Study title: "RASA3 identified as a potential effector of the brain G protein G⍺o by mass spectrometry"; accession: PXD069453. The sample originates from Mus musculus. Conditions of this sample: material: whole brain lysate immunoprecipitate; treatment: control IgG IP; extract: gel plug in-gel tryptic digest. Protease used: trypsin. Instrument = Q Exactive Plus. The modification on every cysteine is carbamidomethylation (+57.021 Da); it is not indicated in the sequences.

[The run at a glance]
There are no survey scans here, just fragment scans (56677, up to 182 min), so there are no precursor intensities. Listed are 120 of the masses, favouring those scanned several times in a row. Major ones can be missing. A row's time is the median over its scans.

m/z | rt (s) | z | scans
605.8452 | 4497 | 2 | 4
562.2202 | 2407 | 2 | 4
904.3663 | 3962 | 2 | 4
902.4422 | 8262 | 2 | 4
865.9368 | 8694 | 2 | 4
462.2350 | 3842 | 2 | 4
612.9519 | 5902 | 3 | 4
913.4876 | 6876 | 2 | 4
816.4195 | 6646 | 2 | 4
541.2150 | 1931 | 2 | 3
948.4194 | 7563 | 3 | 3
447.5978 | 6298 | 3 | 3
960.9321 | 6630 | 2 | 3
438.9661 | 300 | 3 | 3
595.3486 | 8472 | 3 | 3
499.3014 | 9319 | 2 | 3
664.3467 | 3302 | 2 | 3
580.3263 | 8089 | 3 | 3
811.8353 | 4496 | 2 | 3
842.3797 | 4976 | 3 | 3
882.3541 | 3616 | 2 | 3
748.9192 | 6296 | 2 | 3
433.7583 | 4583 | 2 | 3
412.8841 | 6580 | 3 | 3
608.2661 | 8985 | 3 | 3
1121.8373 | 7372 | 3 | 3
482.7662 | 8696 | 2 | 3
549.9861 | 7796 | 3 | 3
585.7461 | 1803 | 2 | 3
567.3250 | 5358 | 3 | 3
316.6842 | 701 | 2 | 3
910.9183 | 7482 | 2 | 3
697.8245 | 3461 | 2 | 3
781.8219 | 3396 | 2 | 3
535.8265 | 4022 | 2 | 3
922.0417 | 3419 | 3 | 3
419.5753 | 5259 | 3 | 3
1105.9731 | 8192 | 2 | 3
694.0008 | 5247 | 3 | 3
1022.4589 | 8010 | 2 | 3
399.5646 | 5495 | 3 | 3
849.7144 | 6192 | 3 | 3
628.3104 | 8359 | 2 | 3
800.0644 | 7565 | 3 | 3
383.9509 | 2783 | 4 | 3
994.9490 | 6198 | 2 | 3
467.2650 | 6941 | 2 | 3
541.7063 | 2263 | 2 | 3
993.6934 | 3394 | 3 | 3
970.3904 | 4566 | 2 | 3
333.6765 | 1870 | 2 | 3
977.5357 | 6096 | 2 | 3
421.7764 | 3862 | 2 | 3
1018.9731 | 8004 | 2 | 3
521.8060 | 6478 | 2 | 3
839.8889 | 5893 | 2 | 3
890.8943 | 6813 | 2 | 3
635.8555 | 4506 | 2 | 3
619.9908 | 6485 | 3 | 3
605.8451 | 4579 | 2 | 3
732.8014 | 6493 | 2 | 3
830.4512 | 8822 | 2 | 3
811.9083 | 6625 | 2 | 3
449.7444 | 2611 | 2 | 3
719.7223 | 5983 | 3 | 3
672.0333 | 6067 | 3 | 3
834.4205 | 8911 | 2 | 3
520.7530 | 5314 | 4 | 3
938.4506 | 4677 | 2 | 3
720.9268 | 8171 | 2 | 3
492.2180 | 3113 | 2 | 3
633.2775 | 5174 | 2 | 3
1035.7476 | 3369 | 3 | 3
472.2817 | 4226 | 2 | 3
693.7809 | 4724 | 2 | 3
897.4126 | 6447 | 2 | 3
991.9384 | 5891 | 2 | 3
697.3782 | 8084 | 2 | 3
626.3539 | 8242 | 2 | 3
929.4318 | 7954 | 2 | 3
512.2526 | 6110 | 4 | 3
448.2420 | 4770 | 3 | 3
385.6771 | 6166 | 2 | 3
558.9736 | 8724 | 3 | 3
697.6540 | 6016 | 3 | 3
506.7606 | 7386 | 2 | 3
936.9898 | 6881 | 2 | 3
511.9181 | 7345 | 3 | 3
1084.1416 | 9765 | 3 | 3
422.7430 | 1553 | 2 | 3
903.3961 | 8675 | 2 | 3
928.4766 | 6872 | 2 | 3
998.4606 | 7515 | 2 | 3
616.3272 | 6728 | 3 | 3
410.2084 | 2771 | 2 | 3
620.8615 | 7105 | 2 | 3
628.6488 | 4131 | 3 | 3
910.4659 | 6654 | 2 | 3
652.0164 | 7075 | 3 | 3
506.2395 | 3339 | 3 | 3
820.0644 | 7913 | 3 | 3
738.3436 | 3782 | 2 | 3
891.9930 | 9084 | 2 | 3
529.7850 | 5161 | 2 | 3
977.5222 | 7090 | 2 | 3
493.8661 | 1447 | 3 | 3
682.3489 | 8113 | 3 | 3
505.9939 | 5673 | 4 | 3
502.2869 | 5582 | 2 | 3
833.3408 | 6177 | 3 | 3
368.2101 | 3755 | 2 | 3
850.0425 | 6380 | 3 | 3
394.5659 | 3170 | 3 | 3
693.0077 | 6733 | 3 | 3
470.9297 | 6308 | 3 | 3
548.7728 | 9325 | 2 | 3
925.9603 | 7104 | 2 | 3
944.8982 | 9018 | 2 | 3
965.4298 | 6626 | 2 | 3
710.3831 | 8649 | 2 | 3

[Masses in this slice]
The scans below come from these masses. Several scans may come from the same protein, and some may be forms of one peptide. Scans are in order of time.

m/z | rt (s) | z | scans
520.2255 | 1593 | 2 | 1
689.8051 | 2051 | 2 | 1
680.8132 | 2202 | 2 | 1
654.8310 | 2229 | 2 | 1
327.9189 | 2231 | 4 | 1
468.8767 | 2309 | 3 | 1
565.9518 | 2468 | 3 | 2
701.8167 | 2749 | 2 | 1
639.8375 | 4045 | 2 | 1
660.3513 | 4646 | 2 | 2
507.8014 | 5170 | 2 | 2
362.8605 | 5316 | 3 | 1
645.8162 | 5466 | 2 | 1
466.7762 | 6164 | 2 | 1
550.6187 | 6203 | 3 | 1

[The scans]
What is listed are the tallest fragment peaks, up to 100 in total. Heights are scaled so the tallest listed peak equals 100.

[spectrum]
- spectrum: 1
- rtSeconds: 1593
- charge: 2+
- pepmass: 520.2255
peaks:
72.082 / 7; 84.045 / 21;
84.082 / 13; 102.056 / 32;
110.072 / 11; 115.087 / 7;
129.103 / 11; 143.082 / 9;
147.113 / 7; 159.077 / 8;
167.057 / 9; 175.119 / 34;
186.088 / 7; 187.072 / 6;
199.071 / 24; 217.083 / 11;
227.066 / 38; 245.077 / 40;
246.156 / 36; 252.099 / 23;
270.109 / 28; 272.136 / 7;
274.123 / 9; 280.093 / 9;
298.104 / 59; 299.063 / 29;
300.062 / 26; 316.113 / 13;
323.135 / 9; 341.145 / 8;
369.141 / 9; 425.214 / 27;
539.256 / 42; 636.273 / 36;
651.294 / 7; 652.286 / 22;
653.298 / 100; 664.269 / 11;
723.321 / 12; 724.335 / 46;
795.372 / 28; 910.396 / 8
Interpretation: EDAAEDYAR
Certainty: 90%
Source protein: 6-phosphogluconolactonase (Pgls, Q9CQ60)
Fragment ions:
* 653.30 = y5
* 298.10 = b3-H2O
* 724.34 = y6
* 245.08 = b2
* 227.07 = b2-H2O
* 246.16 = y2
* 636.27 = y5-NH3
* 175.12 = y1
* 102.06 = a1
* 795.37 = y7
* 84.05 = E-H2O immonium
* 316.11 = b3
* 217.08 = a2
* 143.08 = internal-AA
* 369.14 = b4-H2O
* 159.08 = internal-DA-CO
* 910.40 = y8
* 115.09 = internal-AA-CO
* 187.07 = internal-DA

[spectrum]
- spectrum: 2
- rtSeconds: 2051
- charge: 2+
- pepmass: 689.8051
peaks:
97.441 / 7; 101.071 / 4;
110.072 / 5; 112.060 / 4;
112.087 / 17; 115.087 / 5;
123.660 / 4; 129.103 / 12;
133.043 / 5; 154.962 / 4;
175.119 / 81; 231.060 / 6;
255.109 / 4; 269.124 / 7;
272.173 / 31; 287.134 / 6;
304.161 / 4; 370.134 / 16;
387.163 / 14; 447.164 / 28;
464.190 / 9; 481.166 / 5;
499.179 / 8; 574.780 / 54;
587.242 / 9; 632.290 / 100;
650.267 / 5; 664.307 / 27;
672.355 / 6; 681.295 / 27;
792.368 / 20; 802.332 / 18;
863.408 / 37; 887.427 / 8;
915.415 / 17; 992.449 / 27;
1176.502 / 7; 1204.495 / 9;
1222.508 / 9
Interpretation: DDREAQSICER
Certainty: 99%
Source protein: AP-2 complex subunit beta (Ap2b1, Q9DBG3) (or a close relative)
Fragment ions:
* 632.29 = y10²⁺
* 175.12 = y1
* 574.78 = y9²⁺
* 863.41 = y7
* 447.16 = y3-NH3
* 664.31 = y5
* 681.30 = precursor-NH3²⁺
* 992.45 = y8
* 792.37 = y6
* 802.33 = b7
* 112.09 = R-NH3 immonium
* 915.42 = b8
* 370.13 = b3-NH3
* 387.16 = b3
* 587.24 = b5
* 1204.50 = b10
* 464.19 = y3
* 499.18 = b4-NH3
* 887.43 = a8
* 1176.50 = a10
* 231.06 = b2
* 287.13 = y2-NH3
* 133.04 = C(cam) immonium
* 304.16 = y2
* 101.07 = Q immonium

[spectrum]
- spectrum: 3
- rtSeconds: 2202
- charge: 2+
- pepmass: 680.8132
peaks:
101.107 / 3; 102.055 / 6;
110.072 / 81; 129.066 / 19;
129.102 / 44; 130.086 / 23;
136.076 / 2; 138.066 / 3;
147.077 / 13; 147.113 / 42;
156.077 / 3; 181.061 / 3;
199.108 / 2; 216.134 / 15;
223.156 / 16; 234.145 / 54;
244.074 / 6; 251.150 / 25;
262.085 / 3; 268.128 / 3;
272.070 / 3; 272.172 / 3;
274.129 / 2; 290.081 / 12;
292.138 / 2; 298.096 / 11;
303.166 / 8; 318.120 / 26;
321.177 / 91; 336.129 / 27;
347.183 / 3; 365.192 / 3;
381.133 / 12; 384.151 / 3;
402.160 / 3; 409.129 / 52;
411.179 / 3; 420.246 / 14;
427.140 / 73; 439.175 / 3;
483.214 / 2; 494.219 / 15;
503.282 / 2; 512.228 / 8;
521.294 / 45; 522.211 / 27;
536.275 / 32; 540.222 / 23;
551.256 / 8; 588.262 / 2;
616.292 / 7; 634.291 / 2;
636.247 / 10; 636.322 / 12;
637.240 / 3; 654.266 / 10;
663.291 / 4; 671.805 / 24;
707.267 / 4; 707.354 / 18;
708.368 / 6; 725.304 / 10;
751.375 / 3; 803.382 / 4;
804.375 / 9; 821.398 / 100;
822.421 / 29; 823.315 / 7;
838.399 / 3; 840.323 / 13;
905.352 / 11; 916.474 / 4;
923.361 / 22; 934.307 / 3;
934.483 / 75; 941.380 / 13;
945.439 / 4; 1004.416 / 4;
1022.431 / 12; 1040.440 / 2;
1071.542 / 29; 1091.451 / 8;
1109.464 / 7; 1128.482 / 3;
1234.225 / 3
Interpretation: ECHLNADTVSSK
Certainty: 99%
Source protein: AP-2 complex subunit beta (Ap2b1, Q9DBG3)
Fragment ions:
* 821.40 = y8
* 321.18 = y3
* 110.07 = H immonium
* 934.48 = y9
* 427.14 = b3
* 234.15 = y2
* 409.13 = b3-H2O
* 521.29 = y5
* 129.10 = y1-H2O
* 147.11 = y1
* 536.28 = y10²⁺
* 1071.54 = y10
* 522.21 = b4-H2O
* 251.15 = internal-HL
* 671.81 = precursor-H2O²⁺
* 130.09 = y1-NH3
* 540.22 = b4
* 923.36 = b8-H2O
* 707.35 = y7
* 223.16 = internal-HL-CO
* 216.13 = y2-H2O
* 420.25 = y4
* 941.38 = b8
* 840.32 = b7
* 1022.43 = b9-H2O
* 290.08 = b2
* 636.32 = y6
* 298.10 = internal-CH
* 654.27 = b5
* 725.30 = b6
* 804.38 = y8-NH3
* 303.17 = y3-H2O
* 512.23 = a4
* 616.29 = y11²⁺
* 1109.46 = b10-H2O
* 102.06 = a1
* 803.38 = y8-H2O
* 916.47 = y9-H2O
* 411.18 = internal-CHL
* 402.16 = internal-NADT
* 272.07 = b2-H2O
* 365.19 = internal-HLN
* 637.24 = b5-NH3
* 262.09 = a2
* 101.11 = K immonium
* 1040.44 = b9
* 503.28 = y5-H2O

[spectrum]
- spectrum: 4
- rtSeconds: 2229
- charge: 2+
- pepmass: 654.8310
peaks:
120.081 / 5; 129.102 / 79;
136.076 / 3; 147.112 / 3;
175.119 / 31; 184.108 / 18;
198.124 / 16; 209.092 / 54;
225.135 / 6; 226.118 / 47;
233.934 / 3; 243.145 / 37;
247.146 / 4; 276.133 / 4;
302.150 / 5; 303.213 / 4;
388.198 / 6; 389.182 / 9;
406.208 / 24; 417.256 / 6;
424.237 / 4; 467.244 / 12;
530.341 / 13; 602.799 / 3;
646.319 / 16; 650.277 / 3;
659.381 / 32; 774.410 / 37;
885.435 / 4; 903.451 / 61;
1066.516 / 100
Interpretation: NKYEDEINKR
Certainty: 99%
Source protein: Keratin, type II cytoskeletal 1 (KRT1, P04264, Homo sapiens) (or a close relative), a common contaminant
Fragment ions:
* 1066.52 = y8
* 903.45 = y7
* 226.12 = b2-NH3
* 243.15 = b2
* 774.41 = y6
* 659.38 = y5
* 175.12 = y1
* 406.21 = b3
* 646.32 = precursor-NH3²⁺
* 530.34 = y4
* 389.18 = b3-NH3
* 225.14 = b2-H2O
* 388.20 = b3-H2O
* 417.26 = y3
* 303.21 = y2
* 885.44 = y7-H2O
* 650.28 = b5
* 136.08 = Y immonium

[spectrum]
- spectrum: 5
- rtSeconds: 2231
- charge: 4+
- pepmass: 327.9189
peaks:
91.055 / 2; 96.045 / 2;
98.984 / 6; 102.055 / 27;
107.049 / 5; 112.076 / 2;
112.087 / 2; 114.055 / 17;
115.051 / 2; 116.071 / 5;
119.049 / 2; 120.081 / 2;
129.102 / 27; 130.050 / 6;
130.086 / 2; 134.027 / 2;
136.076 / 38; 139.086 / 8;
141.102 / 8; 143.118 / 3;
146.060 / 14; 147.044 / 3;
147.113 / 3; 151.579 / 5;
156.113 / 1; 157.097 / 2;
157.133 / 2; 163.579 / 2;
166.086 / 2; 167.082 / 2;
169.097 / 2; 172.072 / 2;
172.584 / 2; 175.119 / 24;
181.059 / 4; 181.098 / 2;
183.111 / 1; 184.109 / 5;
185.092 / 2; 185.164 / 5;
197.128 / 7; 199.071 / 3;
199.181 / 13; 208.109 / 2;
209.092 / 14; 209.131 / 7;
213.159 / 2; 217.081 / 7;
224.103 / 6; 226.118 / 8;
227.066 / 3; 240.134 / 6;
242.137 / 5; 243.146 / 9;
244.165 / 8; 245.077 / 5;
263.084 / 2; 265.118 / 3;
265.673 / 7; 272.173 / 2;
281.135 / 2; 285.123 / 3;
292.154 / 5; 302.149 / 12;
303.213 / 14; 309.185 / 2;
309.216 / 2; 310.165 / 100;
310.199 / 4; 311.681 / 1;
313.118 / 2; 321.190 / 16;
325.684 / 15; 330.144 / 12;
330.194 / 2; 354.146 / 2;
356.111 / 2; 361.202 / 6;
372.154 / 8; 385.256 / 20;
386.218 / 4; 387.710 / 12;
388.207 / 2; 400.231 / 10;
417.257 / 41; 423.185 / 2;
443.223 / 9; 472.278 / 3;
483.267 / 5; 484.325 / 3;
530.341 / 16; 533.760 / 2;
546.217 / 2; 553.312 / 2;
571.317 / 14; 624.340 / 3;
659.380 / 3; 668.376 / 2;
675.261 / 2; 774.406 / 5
The same neutral mass as scan 4, at another charge and at about the same time. The peaks in common include scan 4's b2, y1, y2, y3, y4, y5 and y6.
Interpretation: NKYEDEINKR
Certainty: 99%
Source protein: Keratin, type II cytoskeletal 1 (KRT1, P04264, Homo sapiens) (or a close relative), a common contaminant
Fragment ions:
* 417.26 = y3
* 136.08 = Y immonium
* 102.06 = E immonium
* 175.12 = y1
* 321.19 = y5-H2O²⁺
* 530.34 = y4
* 303.21 = y2
* 387.71 = y6²⁺
* 400.23 = y3-NH3
* 443.22 = y7-H2O²⁺
* 243.15 = b2
* 226.12 = b2-NH3
* 265.67 = y4²⁺
* 209.13 = y3²⁺
* 774.41 = y6
* 659.38 = y5
* 330.19 = y5²⁺
* 112.09 = R-NH3 immonium
* 533.76 = y8²⁺

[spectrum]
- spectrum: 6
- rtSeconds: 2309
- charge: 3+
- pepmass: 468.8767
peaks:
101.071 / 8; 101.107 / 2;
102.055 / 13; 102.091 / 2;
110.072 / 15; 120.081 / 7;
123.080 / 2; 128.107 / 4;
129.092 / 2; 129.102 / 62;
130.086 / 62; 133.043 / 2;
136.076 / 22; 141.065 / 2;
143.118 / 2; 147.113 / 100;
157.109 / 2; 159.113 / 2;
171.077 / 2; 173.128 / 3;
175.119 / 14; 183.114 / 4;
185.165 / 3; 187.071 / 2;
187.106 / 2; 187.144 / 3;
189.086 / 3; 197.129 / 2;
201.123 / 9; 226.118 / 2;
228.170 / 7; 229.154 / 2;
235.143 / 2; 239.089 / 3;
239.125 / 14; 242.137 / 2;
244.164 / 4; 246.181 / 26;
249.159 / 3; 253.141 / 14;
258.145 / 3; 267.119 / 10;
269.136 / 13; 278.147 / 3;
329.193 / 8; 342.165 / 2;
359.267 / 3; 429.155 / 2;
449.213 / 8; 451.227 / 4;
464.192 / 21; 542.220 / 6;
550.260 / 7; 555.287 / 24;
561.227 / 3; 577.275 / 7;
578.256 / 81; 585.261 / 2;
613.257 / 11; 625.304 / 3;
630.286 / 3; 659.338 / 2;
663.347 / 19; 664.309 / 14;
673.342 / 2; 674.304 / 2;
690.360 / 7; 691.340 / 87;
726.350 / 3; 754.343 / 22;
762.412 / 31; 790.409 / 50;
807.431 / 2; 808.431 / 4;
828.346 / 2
Interpretation: unidentified

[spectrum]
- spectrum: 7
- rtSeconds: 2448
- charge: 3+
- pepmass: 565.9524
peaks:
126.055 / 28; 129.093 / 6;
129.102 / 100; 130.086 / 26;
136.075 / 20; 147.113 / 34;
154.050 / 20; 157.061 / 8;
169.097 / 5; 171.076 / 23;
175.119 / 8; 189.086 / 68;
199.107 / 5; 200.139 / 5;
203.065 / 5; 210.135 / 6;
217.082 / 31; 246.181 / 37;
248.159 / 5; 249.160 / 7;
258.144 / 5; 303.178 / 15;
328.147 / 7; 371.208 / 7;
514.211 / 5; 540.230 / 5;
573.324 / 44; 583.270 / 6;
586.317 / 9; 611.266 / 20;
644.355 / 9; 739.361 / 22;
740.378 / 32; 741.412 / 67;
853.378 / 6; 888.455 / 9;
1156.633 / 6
Interpretation: SEPPESEAKPAPTEVK
Certainty: 90%
Source protein: Neural cell adhesion molecule 1 (Ncam1, P13595)
Fragment ions:
* 129.10 = y1-H2O
* 189.09 = a2
* 741.41 = y7
* 573.32 = y5
* 246.18 = y2
* 147.11 = y1
* 740.38 = y14²⁺
* 217.08 = b2
* 130.09 = y1-NH3
* 611.27 = internal-PPESEA
* 644.36 = y6
* 371.21 = y7²⁺
* 1156.63 = y11
* 200.14 = internal-AK
* 199.11 = internal-PT
* 540.23 = b5
* 514.21 = internal-PESEA
* 169.10 = internal-PA

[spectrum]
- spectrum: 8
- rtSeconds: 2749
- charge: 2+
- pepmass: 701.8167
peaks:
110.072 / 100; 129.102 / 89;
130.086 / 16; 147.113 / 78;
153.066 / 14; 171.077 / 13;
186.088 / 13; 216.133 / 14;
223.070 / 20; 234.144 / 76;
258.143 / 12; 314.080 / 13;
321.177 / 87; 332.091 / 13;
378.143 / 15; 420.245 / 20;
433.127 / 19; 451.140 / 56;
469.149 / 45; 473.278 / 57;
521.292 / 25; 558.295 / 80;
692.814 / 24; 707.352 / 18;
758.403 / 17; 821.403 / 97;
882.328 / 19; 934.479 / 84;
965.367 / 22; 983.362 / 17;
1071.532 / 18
Relative to scan 3, the neutral mass is about 42.01 Da heavier. Recurring here: that scan's y2, y3, y4, y5, y7, y8, y9 and y10. Moved by the same mass: that scan's b2 to 332.09, b3 to 469.15, b7 to 882.33.
Interpretation: [Acetyl]-ECHLNADTVSSK
Certainty: 85%
Source protein: AP-2 complex subunit beta (Ap2b1, Q9DBG3)
Fragment ions:
* 110.07 = H immonium
* 821.40 = y8
* 129.10 = y1-H2O
* 321.18 = y3
* 934.48 = y9
* 147.11 = y1
* 234.14 = y2
* 451.14 = b3-H2O
* 469.15 = b3
* 521.29 = y5
* 692.81 = precursor-H2O²⁺
* 965.37 = b8-H2O
* 420.25 = y4
* 882.33 = b7
* 707.35 = y7
* 1071.53 = y10
* 130.09 = y1-NH3
* 216.13 = y2-H2O
* 186.09 = internal-NA
* 314.08 = b2-H2O
* 332.09 = b2

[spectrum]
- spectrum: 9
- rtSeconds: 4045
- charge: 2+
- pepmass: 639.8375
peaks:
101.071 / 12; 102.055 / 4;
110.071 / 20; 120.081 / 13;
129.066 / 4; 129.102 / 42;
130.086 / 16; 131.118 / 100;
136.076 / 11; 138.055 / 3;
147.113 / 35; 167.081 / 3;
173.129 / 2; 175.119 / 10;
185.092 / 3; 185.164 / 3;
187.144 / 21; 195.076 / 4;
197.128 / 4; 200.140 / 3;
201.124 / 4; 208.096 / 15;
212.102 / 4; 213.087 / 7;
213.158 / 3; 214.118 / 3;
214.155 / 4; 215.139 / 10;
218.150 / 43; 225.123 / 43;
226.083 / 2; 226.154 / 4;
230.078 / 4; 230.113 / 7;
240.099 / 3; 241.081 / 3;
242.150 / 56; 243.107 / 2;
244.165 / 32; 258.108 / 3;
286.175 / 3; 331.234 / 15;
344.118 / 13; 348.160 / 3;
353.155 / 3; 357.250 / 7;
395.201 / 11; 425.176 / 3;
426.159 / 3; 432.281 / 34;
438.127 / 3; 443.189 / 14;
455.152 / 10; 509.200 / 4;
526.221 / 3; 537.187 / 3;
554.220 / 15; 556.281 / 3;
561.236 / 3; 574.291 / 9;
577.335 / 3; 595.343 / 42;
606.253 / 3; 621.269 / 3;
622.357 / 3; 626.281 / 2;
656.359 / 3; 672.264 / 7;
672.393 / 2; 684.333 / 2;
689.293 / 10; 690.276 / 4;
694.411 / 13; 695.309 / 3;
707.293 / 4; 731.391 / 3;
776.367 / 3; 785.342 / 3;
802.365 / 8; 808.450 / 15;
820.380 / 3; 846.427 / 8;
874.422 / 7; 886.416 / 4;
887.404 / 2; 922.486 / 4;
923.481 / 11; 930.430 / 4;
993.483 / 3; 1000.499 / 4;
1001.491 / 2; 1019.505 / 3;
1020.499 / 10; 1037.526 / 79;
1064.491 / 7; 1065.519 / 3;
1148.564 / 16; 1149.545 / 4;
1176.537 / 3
Interpretation: LQNN[Deamidated]NVYTIAK
Certainty: 90%
Other possibilities: LQN[Deamidated]NNVYTIAK, probability 5%
Localization is not certain.
Source protein: AP-2 complex subunit beta (Ap2b1, Q9DBG3)
Fragment ions, assuming the first:
* 1037.53 = y9
* 242.15 = b2
* 225.12 = b2-NH3
* 218.15 = y2
* 129.10 = y1-H2O
* 595.34 = y5
* 147.11 = y1
* 432.28 = y4
* 187.14 = internal-TI-CO
* 130.09 = y1-NH3
* 1148.56 = y10-NH3
* 808.45 = y7
* 331.23 = y3
* 443.19 = internal-NN[Deamidated]NV
* 694.41 = y6
* 344.12 = internal-NN[Deamidated]N
* 101.07 = Q immonium
* 923.48 = y8
* 136.08 = Y immonium
* 1020.50 = y9-NH3
* 215.14 = internal-TI
* 574.29 = y10-H2O²⁺
* 230.08 = internal-NN[Deamidated]
* 197.13 = internal-TI-H2O
* 930.43 = b8-H2O
* 214.16 = a2
* 201.12 = y2-NH3
* 577.34 = y5-H2O
* 200.14 = y2-H2O
* 286.18 = internal-TIA
* 1019.51 = y9-H2O
* 214.12 = internal-NV
* 684.33 = b6
* 243.11 = internal-QN

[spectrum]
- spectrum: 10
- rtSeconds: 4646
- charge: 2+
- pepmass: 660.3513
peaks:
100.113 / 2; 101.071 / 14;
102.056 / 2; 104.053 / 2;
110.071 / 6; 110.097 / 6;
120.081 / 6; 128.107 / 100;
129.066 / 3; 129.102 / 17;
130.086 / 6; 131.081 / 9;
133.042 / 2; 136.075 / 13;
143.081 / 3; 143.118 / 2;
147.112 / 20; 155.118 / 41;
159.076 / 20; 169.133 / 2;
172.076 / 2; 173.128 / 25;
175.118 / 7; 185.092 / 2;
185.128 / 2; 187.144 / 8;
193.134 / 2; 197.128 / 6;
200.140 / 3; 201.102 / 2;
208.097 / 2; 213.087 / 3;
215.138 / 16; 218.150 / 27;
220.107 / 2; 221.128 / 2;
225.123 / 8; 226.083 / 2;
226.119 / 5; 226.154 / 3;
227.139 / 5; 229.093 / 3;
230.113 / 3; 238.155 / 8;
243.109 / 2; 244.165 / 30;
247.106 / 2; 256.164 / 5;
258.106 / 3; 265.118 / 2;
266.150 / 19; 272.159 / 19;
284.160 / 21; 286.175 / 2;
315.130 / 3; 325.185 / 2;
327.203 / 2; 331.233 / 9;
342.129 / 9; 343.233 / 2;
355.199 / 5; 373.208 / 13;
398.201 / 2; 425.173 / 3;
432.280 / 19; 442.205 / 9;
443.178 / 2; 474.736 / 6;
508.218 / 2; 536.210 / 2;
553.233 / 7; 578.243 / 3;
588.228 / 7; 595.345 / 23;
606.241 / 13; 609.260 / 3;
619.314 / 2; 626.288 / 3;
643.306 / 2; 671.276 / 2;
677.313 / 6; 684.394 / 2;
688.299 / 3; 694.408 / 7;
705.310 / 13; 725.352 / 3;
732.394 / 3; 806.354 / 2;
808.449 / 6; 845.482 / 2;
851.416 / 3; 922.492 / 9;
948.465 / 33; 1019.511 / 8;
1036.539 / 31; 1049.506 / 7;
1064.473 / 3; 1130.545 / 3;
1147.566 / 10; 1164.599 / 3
Compared with scan 9, this peptide measures about 41.03 Da heavier. Recurring here: that scan's y1, y2, y3, y4, y5, y6 and y7. Moved by the same mass: that scan's b6 to 725.35.
Interpretation: [Acetyl]-LQNNNVYTIAK
Certainty: 90%
Source protein: AP-2 complex subunit beta (Ap2b1, Q9DBG3)
Fragment ions:
* 128.11 = a1
* 1036.54 = y9
* 218.15 = y2
* 595.35 = y5
* 284.16 = b2
* 147.11 = y1
* 432.28 = y4
* 266.15 = b2-H2O
* 129.10 = y1-H2O
* 215.14 = internal-TI
* 101.07 = Q immonium
* 136.08 = Y immonium
* 1147.57 = y10-NH3
* 331.23 = y3
* 922.49 = y8
* 442.21 = internal-NNNV
* 1019.51 = y9-NH3
* 187.14 = internal-TI-CO
* 694.41 = y6
* 808.45 = y7
* 197.13 = internal-TI-H2O
* 130.09 = y1-NH3
* 256.16 = a2
* 626.29 = b5
* 725.35 = b6
* 1164.60 = y10
* 229.09 = internal-NN
* 200.14 = y2-H2O
* 609.26 = b5-NH3
* 398.20 = b3
* 286.18 = internal-TIA
* 185.13 = internal-IA
* 247.11 = internal-YT-H2O
* 243.11 = internal-QN
* 265.12 = internal-YT

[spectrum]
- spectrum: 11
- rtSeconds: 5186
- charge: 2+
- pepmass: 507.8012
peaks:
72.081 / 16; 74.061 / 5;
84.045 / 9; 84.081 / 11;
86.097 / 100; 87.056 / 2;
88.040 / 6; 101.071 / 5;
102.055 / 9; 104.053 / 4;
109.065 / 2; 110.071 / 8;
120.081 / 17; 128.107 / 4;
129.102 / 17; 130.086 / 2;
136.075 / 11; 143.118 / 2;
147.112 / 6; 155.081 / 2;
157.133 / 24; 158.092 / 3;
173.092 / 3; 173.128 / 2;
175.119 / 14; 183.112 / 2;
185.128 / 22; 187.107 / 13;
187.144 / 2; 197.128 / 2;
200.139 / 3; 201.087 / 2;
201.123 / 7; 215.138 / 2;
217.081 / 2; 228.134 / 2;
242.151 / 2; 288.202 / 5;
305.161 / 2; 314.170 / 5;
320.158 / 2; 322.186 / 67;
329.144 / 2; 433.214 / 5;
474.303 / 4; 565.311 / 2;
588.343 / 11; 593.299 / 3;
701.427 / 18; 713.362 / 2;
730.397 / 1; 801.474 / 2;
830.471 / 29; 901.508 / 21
Interpretation: IAELNSVIR
Certainty: 99%
Source protein: Janus kinase and microtubule-interacting protein 1 (Jakmip1, Q8BVL9)
Fragment ions:
* 86.10 = L/I immonium
* 830.47 = y7
* 157.13 = a2
* 185.13 = b2
* 901.51 = y8
* 701.43 = y6
* 72.08 = V immonium
* 175.12 = y1
* 187.11 = internal-SV
* 588.34 = y5
* 84.05 = E-H2O immonium
* 102.06 = E immonium
* 314.17 = b3
* 288.20 = y2
* 474.30 = y4
* 200.14 = internal-LN-CO
* 158.09 = y1-NH3
* 173.09 = internal-AE-CO
* 201.09 = internal-AE
* 228.13 = internal-LN
* 87.06 = N immonium

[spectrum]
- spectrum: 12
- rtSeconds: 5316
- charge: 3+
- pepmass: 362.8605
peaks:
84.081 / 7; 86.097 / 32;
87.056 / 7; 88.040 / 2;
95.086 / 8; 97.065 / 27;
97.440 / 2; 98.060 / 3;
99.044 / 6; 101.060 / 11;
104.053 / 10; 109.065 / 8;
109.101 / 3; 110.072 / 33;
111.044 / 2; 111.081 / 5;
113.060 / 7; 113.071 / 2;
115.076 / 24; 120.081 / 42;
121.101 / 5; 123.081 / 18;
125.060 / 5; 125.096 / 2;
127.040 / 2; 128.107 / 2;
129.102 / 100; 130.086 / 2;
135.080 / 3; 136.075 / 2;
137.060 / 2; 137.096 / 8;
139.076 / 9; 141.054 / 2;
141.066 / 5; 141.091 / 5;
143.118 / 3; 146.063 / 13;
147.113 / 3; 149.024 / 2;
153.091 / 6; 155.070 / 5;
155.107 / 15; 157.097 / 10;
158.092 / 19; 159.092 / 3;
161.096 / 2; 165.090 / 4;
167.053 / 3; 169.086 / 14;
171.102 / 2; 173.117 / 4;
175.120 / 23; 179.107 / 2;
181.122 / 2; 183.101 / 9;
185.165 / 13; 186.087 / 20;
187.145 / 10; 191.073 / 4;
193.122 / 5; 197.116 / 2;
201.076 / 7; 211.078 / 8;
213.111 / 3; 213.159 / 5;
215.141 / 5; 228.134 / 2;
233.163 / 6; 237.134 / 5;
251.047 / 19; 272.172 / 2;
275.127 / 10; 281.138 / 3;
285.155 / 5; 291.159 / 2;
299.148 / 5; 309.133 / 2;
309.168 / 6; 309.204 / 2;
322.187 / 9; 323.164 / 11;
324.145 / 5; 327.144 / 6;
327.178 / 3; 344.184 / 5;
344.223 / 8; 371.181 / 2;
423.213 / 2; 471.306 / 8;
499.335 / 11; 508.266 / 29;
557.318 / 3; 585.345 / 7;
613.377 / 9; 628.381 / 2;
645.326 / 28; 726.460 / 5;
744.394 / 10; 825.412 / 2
Interpretation: GVNAVHWFR isolated at M+1
Certainty: 99%
Source protein: Cryptochrome-1 (Cry1, P97784)
Fragment ions:
* 129.10 = a2
* 120.08 = F immonium
* 110.07 = H immonium
* 508.27 = y3
* 645.33 = y4
* 175.12 = y1
* 158.09 = y1-NH3
* 323.16 = y4²⁺
* 157.10 = b2
* 744.39 = y5
* 322.19 = y2
* 87.06 = N immonium
* 285.16 = internal-VNA
* 159.09 = W immonium
* 423.21 = internal-VHW

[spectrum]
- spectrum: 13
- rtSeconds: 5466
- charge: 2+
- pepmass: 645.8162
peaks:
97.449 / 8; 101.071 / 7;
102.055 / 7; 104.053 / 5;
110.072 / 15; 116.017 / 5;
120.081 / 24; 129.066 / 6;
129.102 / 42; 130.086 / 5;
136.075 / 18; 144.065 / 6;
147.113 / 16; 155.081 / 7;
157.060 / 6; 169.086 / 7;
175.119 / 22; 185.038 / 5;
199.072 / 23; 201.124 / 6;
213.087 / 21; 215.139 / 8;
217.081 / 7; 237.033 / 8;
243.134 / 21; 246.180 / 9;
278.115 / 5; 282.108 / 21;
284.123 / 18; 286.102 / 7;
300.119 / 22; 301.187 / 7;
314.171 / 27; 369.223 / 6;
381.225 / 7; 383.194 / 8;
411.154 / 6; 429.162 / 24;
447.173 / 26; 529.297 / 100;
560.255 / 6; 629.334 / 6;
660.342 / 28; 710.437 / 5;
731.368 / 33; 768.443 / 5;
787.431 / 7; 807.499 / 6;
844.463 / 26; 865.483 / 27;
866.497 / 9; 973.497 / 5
Interpretation: [Acetyl]-TSSEIAMPGEVK
Certainty: 99%
Source protein: Retinal dehydrogenase 2 (Aldh1a2, Q62148)
Fragment ions:
* 529.30 = y5
* 129.10 = y1-H2O
* 731.37 = y7
* 660.34 = y6
* 314.17 = internal-EIA
* 447.17 = b4
* 844.46 = y8
* 429.16 = b4-H2O
* 199.07 = internal-SE-H2O
* 300.12 = b3-H2O
* 213.09 = b2-H2O
* 243.13 = internal-EI
* 284.12 = internal-PGE
* 147.11 = y1
* 246.18 = y2
* 383.19 = internal-PGEV
* 215.14 = internal-EI-CO
* 155.08 = internal-PG
* 102.06 = E immonium
* 217.08 = internal-SE
* 144.07 = b1
* 560.26 = b5
* 104.05 = M immonium
* 973.50 = y9
* 130.09 = y1-NH3

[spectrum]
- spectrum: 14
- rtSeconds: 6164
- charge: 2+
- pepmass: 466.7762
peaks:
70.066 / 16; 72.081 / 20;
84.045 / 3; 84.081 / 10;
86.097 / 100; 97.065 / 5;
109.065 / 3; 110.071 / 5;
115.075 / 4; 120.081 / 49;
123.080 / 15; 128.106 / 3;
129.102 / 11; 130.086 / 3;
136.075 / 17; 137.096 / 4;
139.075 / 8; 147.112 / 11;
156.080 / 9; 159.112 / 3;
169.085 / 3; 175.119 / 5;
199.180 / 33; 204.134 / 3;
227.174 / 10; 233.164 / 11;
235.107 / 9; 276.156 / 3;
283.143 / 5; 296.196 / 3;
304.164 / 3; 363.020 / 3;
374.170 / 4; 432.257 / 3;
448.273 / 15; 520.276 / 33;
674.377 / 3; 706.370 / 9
Interpretation: LLSVPFEK
Certainty: 90%
Source protein: 6-phosphogluconolactonase (Pgls, Q9CQ60)
Fragment ions:
* 86.10 = L/I immonium
* 120.08 = F immonium
* 199.18 = a2
* 520.28 = y4
* 72.08 = V immonium
* 70.07 = P immonium
* 147.11 = y1
* 129.10 = y1-H2O
* 84.08 = K-NH3 immonium
* 227.17 = b2
* 706.37 = y6
* 374.17 = internal-PFE
* 276.16 = y2
* 84.05 = E-H2O immonium
* 296.20 = b3-H2O
* 130.09 = y1-NH3

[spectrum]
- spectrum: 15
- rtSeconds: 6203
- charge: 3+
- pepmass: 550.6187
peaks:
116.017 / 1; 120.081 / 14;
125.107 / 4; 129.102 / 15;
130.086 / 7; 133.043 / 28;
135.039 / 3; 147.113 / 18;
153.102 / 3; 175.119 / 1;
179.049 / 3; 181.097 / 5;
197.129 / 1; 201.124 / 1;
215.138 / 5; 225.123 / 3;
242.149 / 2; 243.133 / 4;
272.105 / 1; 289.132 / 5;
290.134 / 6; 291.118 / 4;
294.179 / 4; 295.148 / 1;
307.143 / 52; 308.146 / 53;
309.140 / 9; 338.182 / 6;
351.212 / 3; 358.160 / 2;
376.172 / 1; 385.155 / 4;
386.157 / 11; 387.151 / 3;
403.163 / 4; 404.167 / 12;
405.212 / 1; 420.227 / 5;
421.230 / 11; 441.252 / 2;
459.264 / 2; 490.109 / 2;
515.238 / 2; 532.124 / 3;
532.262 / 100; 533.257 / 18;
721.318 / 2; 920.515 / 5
Interpretation: no confident match

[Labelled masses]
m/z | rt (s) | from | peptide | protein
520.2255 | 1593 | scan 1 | EDAAEDYAR | Pgls
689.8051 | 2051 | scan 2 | DDREAQSICER | Ap2b1 (or a close relative)
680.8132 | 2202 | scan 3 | ECHLNADTVSSK | Ap2b1
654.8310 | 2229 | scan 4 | NKYEDEINKR | KRT1 of Homo sapiens (or a close relative), a contaminant
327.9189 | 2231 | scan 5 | NKYEDEINKR | KRT1 of Homo sapiens (or a close relative), a contaminant
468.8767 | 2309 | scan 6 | unknown | -
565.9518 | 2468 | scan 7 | SEPPESEAKPAPTEVK | Ncam1
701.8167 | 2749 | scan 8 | [Acetyl]-ECHLNADTVSSK | Ap2b1
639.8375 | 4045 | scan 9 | LQNN[Deamidated]NVYTIAK (site uncertain) | Ap2b1
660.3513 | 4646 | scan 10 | [Acetyl]-LQNNNVYTIAK | Ap2b1
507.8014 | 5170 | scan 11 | IAELNSVIR | Jakmip1
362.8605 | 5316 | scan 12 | GVNAVHWFR isolated at M+1 | Cry1
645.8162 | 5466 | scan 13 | [Acetyl]-TSSEIAMPGEVK | Aldh1a2
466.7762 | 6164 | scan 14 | LLSVPFEK | Pgls
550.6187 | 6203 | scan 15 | unknown | -

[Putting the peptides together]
- Scans 1 and 14: 2 peptides of 6-phosphogluconolactonase (Pgls, Q9CQ60). These scans cover residues 120-128 and 246-253 of its 257 residues.
- Scans 2, 3, 8, 9 and 10: 3 peptides of AP-2 complex subunit beta (Ap2b1, Q9DBG3). These scans cover residues 233-243 and 856-878 of its 937 residues. 1 of the peptides could also come from a close relative.